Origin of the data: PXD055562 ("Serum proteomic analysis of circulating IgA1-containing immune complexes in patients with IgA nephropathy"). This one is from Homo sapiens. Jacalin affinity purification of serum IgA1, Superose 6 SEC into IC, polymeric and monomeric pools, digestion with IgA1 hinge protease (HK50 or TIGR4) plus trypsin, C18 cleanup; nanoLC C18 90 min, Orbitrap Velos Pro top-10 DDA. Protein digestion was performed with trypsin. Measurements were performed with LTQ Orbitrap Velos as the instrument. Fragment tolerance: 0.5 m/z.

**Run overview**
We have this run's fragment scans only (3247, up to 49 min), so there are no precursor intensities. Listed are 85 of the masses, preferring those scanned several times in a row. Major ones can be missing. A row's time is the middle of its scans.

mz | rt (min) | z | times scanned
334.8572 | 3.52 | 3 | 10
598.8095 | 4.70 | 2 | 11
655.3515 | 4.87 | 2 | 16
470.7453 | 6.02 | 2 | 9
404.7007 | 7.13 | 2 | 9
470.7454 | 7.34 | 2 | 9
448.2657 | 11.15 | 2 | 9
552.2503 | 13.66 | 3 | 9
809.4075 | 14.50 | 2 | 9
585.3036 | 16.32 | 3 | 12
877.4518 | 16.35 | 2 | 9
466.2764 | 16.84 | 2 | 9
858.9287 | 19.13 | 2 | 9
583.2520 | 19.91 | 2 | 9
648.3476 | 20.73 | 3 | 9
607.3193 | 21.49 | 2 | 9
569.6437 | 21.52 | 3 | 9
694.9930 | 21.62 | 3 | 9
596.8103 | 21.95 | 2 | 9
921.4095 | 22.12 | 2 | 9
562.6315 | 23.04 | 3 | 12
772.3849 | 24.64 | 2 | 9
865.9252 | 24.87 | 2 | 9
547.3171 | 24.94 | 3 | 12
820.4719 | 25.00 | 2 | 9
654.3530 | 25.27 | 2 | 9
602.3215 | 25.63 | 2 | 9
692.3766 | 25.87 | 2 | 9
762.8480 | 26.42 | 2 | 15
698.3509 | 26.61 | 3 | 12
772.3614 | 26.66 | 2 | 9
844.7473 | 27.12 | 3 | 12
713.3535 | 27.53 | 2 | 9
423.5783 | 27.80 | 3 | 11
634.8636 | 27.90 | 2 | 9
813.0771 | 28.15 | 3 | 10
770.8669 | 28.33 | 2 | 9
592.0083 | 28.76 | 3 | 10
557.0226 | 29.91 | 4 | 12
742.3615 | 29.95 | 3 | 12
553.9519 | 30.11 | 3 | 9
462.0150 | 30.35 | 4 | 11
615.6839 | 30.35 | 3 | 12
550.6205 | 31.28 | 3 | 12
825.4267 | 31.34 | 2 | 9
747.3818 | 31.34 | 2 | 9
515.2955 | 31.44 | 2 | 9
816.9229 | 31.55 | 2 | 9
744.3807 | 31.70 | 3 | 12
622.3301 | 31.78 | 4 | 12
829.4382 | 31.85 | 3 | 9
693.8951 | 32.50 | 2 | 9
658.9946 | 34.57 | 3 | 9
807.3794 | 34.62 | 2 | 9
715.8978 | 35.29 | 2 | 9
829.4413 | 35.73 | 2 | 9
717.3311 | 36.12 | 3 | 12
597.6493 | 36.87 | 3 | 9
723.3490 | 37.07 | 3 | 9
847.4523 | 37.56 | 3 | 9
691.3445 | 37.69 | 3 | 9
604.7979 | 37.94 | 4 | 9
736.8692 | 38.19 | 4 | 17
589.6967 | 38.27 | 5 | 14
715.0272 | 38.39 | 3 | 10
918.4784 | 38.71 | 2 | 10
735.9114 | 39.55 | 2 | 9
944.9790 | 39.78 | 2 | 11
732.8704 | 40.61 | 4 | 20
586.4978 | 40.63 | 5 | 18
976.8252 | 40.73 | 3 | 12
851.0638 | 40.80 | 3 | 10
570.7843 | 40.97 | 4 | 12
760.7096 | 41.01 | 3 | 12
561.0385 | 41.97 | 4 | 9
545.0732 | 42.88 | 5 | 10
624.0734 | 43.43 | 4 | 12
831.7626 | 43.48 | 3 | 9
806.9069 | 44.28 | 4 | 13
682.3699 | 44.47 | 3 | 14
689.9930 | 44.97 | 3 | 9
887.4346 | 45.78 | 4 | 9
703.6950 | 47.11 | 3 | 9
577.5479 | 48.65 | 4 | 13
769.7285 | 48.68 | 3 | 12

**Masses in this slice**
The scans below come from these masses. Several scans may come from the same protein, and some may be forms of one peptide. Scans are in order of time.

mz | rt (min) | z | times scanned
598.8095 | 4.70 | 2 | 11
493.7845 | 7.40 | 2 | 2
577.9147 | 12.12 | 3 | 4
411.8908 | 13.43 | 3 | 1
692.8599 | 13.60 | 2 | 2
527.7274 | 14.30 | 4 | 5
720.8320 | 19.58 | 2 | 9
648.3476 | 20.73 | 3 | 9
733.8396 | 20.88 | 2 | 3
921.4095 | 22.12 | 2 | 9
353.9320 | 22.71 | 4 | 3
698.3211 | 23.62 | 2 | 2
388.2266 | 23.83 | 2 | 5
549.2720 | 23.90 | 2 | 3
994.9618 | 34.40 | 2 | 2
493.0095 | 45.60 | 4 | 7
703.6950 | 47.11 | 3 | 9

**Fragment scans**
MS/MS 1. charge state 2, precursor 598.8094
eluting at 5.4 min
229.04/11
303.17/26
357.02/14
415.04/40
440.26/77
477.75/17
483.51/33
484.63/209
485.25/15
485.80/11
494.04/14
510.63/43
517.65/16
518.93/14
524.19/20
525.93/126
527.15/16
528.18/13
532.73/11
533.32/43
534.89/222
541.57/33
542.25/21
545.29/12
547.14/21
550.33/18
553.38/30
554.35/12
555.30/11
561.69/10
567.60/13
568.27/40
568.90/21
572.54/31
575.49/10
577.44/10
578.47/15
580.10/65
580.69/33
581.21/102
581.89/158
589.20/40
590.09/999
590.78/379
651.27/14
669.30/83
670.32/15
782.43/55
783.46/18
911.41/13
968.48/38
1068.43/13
Identified fragments: none
Top candidate: no reliable match

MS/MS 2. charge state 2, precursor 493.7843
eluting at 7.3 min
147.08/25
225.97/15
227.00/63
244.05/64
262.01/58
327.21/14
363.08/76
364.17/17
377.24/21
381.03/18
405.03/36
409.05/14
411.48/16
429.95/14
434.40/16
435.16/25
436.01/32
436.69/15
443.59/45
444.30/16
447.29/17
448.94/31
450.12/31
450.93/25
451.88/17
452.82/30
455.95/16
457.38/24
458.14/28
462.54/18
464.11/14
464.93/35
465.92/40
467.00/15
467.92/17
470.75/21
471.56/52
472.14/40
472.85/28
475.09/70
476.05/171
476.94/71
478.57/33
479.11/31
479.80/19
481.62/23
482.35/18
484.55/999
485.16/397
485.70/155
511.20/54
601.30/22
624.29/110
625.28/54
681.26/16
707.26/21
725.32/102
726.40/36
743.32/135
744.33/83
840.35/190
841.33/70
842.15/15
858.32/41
Identified fragments: 147.08: y1 | 227.00: b2-17 | 262.01: y2 | 363.08: y3 | 364.17: y3 iso1 | 458.14: y4-18 | 476.05: y4 | 476.94: y4 iso1 | 484.55: parent-18^2 | 511.20: b5 | 624.29: b6 | 625.28: b6 iso1 | 707.26: b7-18 | 725.32: b7 | 743.32: y7 | 744.33: y7 iso1 | 840.35: b8 | 841.33: b8 iso1
Top candidate: SRPAVITDK 99%
Source protein: Apolipoprotein(a) (LPA, P08519)

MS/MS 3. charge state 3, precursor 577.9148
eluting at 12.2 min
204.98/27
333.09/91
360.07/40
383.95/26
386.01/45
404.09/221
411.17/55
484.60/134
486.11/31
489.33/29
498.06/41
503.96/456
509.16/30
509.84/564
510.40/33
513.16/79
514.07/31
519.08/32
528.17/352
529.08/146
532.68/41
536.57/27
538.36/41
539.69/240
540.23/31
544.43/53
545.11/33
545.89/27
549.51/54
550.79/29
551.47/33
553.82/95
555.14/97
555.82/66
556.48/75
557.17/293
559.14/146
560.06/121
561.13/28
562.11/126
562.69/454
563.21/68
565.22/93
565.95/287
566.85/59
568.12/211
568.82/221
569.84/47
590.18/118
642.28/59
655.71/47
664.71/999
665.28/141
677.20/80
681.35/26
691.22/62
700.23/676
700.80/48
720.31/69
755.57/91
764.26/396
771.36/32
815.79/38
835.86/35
Identified fragments: 204.98: b2 | 333.09: b3 | 404.09: b4 | 411.17: y7^2 | 484.60: y8^2 | 486.11: y4 | 509.84: y13^3 | 528.17: y9^2 | 555.14: b10^2 | 562.11: a5 | 590.18: b5 | 664.71: y11^2 | 677.20: b6 | 700.23: y12^2 | 720.31: y6 | 764.26: b7 or y13^2 | 815.79: y14^2
Top candidate: TCQAWSSM(ox)TPHSHSR 99%
Source protein: Apolipoprotein(a) (LPA, P08519)

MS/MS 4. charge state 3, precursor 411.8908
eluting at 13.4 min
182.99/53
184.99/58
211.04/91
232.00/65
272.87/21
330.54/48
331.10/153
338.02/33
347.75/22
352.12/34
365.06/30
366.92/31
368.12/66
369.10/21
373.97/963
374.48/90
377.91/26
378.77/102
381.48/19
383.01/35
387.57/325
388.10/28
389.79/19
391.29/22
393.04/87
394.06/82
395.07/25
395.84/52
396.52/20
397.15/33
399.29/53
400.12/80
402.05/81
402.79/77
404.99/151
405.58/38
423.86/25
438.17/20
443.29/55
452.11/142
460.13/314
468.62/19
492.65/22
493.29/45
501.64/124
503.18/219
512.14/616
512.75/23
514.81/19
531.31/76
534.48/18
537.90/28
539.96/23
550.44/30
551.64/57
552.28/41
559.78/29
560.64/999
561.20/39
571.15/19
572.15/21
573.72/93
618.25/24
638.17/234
Identified fragments: 211.04: b2 | 232.00: y2 | 331.10: y3 | 352.12: b6^2 | 374.48: y10^3 | 378.77: b7-18^2 | 387.57: b7^2 | 404.99: y7^2 | 452.11: b8^2 | 460.13: y4 | 501.64: b9^2 | 503.18: y9-18^2 | 512.14: y9^2 | 560.64: y10^2
Top candidate: LPSKNYAEVGR 99%
Source protein: Haptoglobin-related protein (HPR, P00739)

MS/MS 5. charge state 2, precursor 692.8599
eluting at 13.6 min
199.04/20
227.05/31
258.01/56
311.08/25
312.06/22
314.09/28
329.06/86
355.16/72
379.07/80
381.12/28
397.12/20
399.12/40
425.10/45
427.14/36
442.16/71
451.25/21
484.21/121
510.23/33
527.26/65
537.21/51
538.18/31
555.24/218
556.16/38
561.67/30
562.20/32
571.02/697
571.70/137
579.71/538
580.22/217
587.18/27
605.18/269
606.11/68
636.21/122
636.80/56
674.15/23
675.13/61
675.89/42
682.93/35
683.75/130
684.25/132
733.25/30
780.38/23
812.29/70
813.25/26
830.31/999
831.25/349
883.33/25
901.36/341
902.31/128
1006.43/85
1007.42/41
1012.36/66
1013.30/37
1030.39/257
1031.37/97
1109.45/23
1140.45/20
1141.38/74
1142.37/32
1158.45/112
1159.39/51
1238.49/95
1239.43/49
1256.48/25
Identified fragments: 199.04: a2 | 227.05: b2 | 258.01: y2-18 | 355.16: b3 | 379.07: y3 | 451.25: y8^2 | 484.21: b4 | 527.26: a5 | 537.21: b5-18 | 555.24: b5 | 556.16: b5 iso1 | 579.71: y10^2 | 587.18: y5-18 | 605.18: y5 | 606.11: y5 iso1 | 636.21: y11^2 | 683.75: parent-18^2 | 733.25: y6 | 780.38: b7 | 812.29: y7-18 | 830.31: y7 | 831.25: y7 iso1 | 883.33: y8-18 | 901.36: y8 | 902.31: y8 iso1 | 1006.43: b9 | 1007.42: b9 iso1 | 1012.36: y9-18 | 1030.39: y9 | 1031.37: y9 iso1 | 1109.45: b10 | 1140.45: y10-18 | 1141.38: y10-17 | 1142.37: y10-17 iso1 | 1158.45: y10 | 1159.39: y10 iso1 | 1238.49: b11 | 1239.43: b11 iso1
Top candidate: LIQEAPKPECEK 99%
Source protein: C4b-binding protein beta chain (C4BPB, P20851)

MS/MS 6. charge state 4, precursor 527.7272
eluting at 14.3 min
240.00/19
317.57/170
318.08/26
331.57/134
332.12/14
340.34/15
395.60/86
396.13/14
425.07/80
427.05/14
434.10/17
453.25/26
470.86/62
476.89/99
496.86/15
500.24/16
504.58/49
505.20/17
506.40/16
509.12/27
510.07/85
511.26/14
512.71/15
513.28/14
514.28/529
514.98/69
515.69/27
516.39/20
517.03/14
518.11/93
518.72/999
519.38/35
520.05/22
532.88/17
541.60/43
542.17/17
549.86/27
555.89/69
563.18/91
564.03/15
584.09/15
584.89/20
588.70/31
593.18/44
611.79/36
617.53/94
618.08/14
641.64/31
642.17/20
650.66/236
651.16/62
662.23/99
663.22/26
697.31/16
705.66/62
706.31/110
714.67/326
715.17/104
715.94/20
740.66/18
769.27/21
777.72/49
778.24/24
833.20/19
Identified fragments: 425.07: y3 | 476.89: y12^3 | 510.07: y13^3 | 563.18: b5-18 | 564.03: b5-18 iso1 | 650.66: y11^2 | 662.23: b6-18 | 714.67: y12^2 | 778.24: b14^2
Top candidate: EQSHVVQDCYHGDGQSYR 99%
Source protein: Apolipoprotein(a) (LPA, P08519)

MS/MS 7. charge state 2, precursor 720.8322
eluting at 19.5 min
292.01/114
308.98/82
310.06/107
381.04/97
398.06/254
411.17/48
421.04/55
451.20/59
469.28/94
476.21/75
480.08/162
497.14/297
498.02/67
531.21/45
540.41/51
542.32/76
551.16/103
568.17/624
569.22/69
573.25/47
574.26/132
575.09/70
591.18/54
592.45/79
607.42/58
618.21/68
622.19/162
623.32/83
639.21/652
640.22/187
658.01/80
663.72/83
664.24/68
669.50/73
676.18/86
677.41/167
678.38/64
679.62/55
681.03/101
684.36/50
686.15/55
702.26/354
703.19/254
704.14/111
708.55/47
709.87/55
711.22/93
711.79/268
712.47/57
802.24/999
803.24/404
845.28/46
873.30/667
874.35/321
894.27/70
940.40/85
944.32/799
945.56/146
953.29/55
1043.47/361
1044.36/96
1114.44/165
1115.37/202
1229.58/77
Identified fragments: 308.98: b3-18 | 310.06: b3-17 | 381.04: b4-17 | 398.06: b4 | 421.04: y3-18 | 480.08: b5-17 | 497.14: b5 | 498.02: b5 iso1 | 551.16: b6-17 | 568.17: b6 | 569.22: b6 iso1 | 622.19: b7-17 | 623.32: b7-17 iso1 | 639.21: b7 | 640.22: b7 iso1 | 663.72: y12^2 | 711.79: parent-18^2 | 802.24: y6 | 803.24: y6 iso1 | 873.30: y7 | 874.35: y7 iso1 | 944.32: y8 | 1043.47: y9 | 1044.36: y9 iso1 | 1114.44: y10 | 1229.58: y11
Top candidate: NPDAVAAPYCYTR 99%
Source protein: Apolipoprotein(a) (LPA, P08519)

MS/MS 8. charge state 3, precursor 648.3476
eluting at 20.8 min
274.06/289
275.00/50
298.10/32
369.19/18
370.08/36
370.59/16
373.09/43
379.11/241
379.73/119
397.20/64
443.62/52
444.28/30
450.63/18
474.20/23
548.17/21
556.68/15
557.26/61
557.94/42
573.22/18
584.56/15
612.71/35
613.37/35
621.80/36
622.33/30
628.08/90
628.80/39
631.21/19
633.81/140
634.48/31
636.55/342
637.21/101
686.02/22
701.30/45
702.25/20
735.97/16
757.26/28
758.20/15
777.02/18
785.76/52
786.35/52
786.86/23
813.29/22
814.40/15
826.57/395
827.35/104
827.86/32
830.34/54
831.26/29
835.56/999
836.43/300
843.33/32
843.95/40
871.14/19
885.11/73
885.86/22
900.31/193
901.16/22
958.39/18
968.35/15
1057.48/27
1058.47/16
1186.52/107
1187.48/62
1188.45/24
Identified fragments: 274.06: y2 | 379.11: b3 | 474.20: b4-18 | 628.08: b11-18^2 or b11-17^2 | 633.81: y11^2 | 636.55: b11^2 | 757.26: b14^2 | 826.57: b15-18^2 | 835.56: b15^2 | 885.11: b16^2
Top candidate: LQHLANDGYM(ox)LLAGRVR 85%
Source protein: Midasin (MDN1, Q9NU22)

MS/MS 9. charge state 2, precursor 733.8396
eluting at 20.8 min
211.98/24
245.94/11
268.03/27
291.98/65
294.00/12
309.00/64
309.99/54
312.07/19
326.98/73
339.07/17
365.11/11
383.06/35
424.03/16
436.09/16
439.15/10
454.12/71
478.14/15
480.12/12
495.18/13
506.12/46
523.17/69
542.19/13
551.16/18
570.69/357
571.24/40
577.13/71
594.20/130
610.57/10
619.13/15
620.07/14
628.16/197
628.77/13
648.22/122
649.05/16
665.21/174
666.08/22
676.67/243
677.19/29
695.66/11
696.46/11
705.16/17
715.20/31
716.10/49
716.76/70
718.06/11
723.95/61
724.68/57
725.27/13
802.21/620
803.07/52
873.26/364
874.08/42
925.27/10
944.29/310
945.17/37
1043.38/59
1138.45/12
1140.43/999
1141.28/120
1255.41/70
Identified fragments: 211.98: b2 | 309.00: b3-18 | 326.98: b3 | 439.15: y3 | 506.12: b5-17 | 523.17: b5 | 570.69: y10^2 | 577.13: b6-17 | 594.20: b6 | 628.16: y11^2 | 648.22: b7-17 | 649.05: b7-17 iso1 | 665.21: b7 | 666.08: b7 iso1 | 676.67: y12^2 | 705.16: y5 | 724.68: parent-18^2 | 802.21: y6 | 803.07: y6 iso1 | 873.26: y7 | 874.08: y7 iso1 | 944.29: y8 | 945.17: y8 iso1 | 1043.38: y9 | 1140.43: y10 | 1141.28: y10 iso1 | 1255.41: y11
Top candidate: NPDPVAAPYCYTR 99%
Source protein: Apolipoprotein(a) (LPA, P08519)

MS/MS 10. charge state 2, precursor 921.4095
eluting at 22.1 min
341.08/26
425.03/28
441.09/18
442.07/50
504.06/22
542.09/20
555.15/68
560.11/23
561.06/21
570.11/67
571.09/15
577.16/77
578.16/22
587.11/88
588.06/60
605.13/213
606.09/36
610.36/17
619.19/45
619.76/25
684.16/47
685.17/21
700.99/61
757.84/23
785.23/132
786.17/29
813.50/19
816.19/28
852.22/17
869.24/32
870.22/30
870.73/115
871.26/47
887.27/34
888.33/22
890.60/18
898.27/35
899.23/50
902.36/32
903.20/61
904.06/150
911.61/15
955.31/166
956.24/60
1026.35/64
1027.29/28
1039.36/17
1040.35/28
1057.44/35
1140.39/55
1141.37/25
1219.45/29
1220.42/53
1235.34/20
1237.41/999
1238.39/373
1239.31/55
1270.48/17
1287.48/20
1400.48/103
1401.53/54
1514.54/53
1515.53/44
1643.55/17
Identified fragments: 425.03: b4-17 | 441.09: y3 | 442.07: b4 | 555.15: y4 | 577.16: a5 | 587.11: b5-18 | 605.13: b5 | 606.09: b5 iso1 | 619.19: y11^2 | 757.84: y13^2 | 785.23: y6 | 786.17: y6 iso1 | 816.19: b7 | 869.24: b8-18 | 870.73: y15^2 | 887.27: b8 | 888.33: b8 iso1 | 898.27: y7 | 955.31: y8 | 956.24: y8 iso1 | 1026.35: y9 | 1027.29: y9 iso1 | 1039.36: b10-18 | 1040.35: b10-17 | 1057.44: b10 | 1219.45: y11-18 | 1220.42: y11-17 | 1237.41: y11 | 1238.39: y11 iso1 | 1270.48: b12-17 | 1287.48: b12 | 1400.48: y12 | 1401.53: b13 | 1514.54: y13 | 1515.53: y13 iso1 | 1643.55: y14
Top candidate: TPENYPNAGLTENYCR 99%
Source protein: Apolipoprotein(a) (LPA, P08519)

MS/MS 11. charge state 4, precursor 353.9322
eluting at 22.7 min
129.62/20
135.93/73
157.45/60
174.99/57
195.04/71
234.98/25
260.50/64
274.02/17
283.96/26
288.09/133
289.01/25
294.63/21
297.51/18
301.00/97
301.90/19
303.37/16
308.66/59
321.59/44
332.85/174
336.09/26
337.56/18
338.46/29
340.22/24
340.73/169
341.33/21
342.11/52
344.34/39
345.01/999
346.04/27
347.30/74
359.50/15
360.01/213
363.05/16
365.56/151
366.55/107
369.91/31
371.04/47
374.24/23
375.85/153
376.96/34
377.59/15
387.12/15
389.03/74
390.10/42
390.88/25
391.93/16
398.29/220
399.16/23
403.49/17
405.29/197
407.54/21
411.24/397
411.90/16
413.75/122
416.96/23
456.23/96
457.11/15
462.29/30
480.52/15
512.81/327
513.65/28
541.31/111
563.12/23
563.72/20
Identified fragments: 174.99: y1 | 288.09: y2 | 411.24: b4 | 541.31: y9-18^2
Top candidate: AELPRNEADELR 85%
Source protein: Apolipoprotein L1 (APOL1, O14791)

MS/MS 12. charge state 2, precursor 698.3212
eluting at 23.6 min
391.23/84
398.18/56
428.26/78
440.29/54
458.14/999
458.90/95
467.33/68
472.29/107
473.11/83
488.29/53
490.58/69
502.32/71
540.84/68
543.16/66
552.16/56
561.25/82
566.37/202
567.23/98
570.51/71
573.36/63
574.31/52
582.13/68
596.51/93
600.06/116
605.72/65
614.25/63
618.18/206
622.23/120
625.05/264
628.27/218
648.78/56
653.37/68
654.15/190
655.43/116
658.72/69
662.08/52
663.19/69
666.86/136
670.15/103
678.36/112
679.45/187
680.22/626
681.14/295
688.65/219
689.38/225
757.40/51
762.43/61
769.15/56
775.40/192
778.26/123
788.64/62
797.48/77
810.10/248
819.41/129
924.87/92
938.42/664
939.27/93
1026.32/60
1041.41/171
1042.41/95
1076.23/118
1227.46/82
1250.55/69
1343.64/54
Identified fragments: 458.14: b4 or y4 | 573.36: y5 | 614.25: y10^2 | 689.38: parent-18^2 | 757.40: y7-18 | 775.40: y7 | 938.42: y8 | 939.27: y8 iso1 | 1041.41: y9 | 1042.41: y9 iso1 | 1227.46: y10
Top candidate: APWCYTTDPSVR 99%
Source protein: Apolipoprotein(a) (LPA, P08519)

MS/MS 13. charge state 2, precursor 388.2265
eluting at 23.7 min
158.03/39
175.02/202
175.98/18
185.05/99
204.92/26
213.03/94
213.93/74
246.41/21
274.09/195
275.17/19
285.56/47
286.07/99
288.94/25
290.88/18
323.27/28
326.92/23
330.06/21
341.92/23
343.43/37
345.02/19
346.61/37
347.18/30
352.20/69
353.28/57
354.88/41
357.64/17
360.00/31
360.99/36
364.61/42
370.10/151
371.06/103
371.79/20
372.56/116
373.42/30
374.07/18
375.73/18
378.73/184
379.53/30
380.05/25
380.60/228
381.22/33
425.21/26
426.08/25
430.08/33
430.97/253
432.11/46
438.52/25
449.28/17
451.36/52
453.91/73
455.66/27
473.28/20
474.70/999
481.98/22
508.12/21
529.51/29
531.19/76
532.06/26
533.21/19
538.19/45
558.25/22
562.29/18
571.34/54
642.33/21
Identified fragments: 175.02: y1 | 204.92: b2 | 274.09: y2 or a3 | 286.07: y5^2 | 370.10: y3-17 | 474.70: y4 | 571.34: y5
Top candidate: FGPSLVR 75%
Source protein: Transmembrane protein 201 (TMEM201, Q5SNT2), if the peptide is right

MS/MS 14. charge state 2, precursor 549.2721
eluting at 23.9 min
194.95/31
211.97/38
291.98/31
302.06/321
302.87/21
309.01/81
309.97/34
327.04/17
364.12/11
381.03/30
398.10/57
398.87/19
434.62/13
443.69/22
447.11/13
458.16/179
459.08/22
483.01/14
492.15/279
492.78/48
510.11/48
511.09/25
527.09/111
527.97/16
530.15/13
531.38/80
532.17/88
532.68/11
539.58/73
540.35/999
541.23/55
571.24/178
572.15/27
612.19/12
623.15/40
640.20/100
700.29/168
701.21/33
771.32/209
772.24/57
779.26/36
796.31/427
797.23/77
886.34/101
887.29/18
Identified fragments: 194.95: b2-17 | 211.97: b2 | 302.06: y2 | 309.01: b3-18 | 327.04: b3 | 381.03: b4-17 | 398.10: b4 | 443.69: y7^2 | 458.16: y3 | 459.08: y3 iso1 | 492.15: y8^2 | 510.11: b5-17 | 527.09: b5 | 527.97: b5 iso1 | 540.35: parent-18^2 | 571.24: y4 | 572.15: y4 iso1 | 623.15: b6-17 | 640.20: b6 | 700.29: y5 | 701.21: y5 iso1 | 771.32: y6 | 772.24: y6 iso1 | 779.26: b7-17 | 796.31: b7 | 797.23: b7 iso1 | 886.34: y7 | 887.29: y7 iso1
Top candidate: NPDAEIRPW 99%
Source protein: Apolipoprotein(a) (LPA, P08519)

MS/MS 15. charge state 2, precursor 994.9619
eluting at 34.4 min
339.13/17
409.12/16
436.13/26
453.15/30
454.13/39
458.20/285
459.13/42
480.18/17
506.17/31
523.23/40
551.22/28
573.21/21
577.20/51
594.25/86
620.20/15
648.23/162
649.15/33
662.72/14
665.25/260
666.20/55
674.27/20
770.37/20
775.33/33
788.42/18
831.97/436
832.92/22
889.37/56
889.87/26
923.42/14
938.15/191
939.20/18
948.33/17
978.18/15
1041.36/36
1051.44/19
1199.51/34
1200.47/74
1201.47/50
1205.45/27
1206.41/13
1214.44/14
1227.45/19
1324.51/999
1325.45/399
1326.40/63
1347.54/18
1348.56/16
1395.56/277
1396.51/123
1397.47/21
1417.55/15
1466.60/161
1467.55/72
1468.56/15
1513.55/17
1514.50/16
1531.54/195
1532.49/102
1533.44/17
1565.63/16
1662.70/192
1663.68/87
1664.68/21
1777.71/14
Against scan 12, the neutral mass is about 593.28 Da heavier. The peaks in common include scan 12's y5, y7 and y9.
Identified fragments: 458.20: y4 | 459.13: y4 iso1 | 506.17: b5-17 | 523.23: b5 | 573.21: y5 | 577.20: b6-17 | 594.25: b6 | 648.23: b7-17 | 649.15: b7-17 iso1 | 665.25: b7 | 666.20: b7 iso1 | 674.27: y6 | 775.33: y7 | 831.97: y15^2 | 889.37: y16^2 | 938.15: y17^2 | 1041.36: y9 | 1051.44: b10 | 1214.44: b11 | 1324.51: y11 | 1325.45: y11 iso1 | 1395.56: y12 | 1396.51: y12 iso1 | 1466.60: y13 | 1467.55: y13 iso1 | 1513.55: b14-18 | 1531.54: b14 | 1532.49: b14 iso1 | 1662.70: y15 | 1663.68: y15 iso1
Top candidate: NPDPVAAPWCYTTDPSVR 99%
Source protein: Apolipoprotein(a) (LPA, P08519)

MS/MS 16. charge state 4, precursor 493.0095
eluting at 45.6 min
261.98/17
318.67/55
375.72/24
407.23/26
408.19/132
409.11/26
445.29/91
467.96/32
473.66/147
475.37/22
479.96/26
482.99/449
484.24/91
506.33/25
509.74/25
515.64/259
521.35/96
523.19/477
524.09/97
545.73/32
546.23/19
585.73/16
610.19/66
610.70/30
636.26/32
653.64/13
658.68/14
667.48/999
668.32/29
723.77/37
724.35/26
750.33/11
Identified fragments: none
Top candidate: unknown

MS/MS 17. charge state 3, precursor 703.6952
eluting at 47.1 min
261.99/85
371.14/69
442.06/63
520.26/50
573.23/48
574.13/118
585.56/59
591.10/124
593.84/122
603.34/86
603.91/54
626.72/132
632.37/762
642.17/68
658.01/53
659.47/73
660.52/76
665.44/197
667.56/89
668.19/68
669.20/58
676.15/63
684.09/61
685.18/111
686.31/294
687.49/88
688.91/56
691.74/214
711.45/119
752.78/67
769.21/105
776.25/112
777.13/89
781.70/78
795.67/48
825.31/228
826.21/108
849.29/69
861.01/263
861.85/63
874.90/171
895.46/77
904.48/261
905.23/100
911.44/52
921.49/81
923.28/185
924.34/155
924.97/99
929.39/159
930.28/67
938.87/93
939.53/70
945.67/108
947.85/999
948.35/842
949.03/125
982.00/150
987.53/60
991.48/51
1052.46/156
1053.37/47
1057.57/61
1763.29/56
Identified fragments: 632.37: y15^3 | 668.19: b6-18 | 686.31: b6 | 687.49: b6 iso1 | 688.91: b11^2 | 769.21: y12^2 | 825.31: y13-18^2 or y13-17^2 | 849.29: b7 | 929.39: b15-18^2 | 938.87: b15^2 or y15-18^2 | 947.85: y15^2 | 982.00: b16^2 | 987.53: b8-18 | 991.48: y8
Top candidate: LTVEENYRIEEEEKLSK 85%

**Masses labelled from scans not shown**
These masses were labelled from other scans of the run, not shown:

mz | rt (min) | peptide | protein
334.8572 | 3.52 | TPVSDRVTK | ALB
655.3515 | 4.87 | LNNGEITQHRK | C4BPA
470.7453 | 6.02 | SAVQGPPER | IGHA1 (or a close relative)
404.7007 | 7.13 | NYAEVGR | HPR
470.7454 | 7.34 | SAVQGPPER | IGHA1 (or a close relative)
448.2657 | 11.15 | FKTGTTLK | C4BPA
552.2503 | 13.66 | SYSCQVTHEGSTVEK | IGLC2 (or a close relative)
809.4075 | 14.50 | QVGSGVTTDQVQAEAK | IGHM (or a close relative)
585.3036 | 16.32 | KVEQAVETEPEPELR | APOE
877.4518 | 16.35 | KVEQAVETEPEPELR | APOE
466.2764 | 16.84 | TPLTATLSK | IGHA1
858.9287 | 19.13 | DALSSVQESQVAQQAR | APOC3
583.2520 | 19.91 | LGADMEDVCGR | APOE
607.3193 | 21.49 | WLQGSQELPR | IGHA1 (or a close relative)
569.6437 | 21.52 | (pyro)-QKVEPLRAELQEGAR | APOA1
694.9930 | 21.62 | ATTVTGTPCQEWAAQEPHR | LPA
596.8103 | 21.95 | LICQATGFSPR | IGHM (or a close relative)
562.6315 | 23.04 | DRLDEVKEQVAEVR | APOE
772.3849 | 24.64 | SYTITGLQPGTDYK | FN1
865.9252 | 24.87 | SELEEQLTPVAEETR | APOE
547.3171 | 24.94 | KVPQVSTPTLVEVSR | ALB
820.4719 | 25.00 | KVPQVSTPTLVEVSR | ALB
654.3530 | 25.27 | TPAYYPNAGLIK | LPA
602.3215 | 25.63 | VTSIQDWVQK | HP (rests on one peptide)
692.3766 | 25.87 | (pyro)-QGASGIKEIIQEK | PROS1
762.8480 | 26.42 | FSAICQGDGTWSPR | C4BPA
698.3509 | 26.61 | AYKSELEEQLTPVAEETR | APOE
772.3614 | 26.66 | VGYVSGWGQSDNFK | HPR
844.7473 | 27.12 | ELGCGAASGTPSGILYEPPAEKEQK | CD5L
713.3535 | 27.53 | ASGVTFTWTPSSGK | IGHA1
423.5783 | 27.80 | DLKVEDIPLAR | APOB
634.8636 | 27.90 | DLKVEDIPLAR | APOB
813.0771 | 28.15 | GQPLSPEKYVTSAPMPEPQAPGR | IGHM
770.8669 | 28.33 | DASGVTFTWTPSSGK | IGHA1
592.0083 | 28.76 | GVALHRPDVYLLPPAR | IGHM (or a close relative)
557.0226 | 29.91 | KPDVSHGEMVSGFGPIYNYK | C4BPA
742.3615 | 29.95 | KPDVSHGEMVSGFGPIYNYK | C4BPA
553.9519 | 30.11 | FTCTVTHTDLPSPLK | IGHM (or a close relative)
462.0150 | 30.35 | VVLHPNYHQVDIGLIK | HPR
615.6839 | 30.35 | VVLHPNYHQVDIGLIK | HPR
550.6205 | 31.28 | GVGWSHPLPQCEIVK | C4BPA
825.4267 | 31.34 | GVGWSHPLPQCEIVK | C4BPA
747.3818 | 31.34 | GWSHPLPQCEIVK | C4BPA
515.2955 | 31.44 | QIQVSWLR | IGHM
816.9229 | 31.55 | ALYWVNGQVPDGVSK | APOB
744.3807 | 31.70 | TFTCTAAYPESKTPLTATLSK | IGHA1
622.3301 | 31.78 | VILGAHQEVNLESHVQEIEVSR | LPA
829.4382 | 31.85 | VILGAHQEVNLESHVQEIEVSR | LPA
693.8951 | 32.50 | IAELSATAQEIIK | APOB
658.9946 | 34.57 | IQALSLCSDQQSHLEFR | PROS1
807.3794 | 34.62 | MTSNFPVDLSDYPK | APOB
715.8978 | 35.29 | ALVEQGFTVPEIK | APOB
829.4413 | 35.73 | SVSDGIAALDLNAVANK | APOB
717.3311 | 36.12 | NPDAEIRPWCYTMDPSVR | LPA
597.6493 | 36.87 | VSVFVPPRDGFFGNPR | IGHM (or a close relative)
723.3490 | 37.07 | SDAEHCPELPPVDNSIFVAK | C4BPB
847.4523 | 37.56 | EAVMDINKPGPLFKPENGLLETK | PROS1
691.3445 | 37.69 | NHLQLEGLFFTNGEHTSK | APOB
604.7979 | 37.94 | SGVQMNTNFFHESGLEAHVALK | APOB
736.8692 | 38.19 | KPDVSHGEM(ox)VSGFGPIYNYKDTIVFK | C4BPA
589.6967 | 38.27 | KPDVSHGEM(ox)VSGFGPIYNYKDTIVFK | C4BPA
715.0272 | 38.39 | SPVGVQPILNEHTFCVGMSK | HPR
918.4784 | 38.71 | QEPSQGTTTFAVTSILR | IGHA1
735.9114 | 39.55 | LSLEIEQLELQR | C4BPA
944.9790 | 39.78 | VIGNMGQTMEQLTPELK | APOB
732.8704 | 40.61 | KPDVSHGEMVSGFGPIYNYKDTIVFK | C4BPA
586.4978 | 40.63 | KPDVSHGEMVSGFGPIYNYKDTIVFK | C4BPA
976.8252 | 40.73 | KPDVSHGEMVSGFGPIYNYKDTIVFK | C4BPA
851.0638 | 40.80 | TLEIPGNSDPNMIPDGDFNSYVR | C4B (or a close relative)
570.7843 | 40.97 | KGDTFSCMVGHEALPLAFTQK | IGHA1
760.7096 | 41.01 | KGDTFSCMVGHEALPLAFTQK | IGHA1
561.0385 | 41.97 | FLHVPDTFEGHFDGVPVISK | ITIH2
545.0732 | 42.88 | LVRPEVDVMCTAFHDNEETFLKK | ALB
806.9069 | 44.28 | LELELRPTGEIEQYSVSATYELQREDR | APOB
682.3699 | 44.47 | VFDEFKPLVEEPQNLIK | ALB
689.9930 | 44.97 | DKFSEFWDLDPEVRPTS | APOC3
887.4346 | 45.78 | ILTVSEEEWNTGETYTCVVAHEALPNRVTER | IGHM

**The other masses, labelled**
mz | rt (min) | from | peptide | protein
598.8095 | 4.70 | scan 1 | unlabelled | -
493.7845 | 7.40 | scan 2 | SRPAVITDK | LPA
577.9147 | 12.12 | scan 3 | TCQAWSSM(ox)TPHSHSR | LPA
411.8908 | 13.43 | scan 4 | LPSKNYAEVGR | HPR
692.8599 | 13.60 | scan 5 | LIQEAPKPECEK | C4BPB
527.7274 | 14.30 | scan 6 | EQSHVVQDCYHGDGQSYR | LPA
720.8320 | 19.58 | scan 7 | NPDAVAAPYCYTR | LPA
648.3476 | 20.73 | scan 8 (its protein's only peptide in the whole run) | LQHLANDGYM(ox)LLAGRVR | MDN1 (rests on one peptide)
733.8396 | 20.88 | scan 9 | NPDPVAAPYCYTR | LPA
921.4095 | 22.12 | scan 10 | TPENYPNAGLTENYCR | LPA
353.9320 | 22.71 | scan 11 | AELPRNEADELR | APOL1
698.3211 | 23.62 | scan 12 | APWCYTTDPSVR | LPA
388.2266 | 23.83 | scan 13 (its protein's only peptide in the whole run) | FGPSLVR (uncertain) | TMEM201, if the peptide is right (rests on one peptide)
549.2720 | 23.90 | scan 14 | NPDAEIRPW | LPA
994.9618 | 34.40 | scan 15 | NPDPVAAPWCYTTDPSVR | LPA
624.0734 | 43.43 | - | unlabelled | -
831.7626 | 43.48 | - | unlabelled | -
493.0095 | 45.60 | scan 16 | unlabelled | -
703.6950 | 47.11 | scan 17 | LTVEENYRIEEEEKLSK | -
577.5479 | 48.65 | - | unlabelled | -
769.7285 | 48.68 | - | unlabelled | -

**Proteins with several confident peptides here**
- Scans 2, 3, 6, 7, 9, 10, 12, 14 and 15: 9 peptides of Apolipoprotein(a) (LPA, P08519). These scans cover residues 20-37, 79-91, 162-176, 877-889, 991-1008, 1105-1113, 1537-1552 and 1911-1919 of its 2040 residues.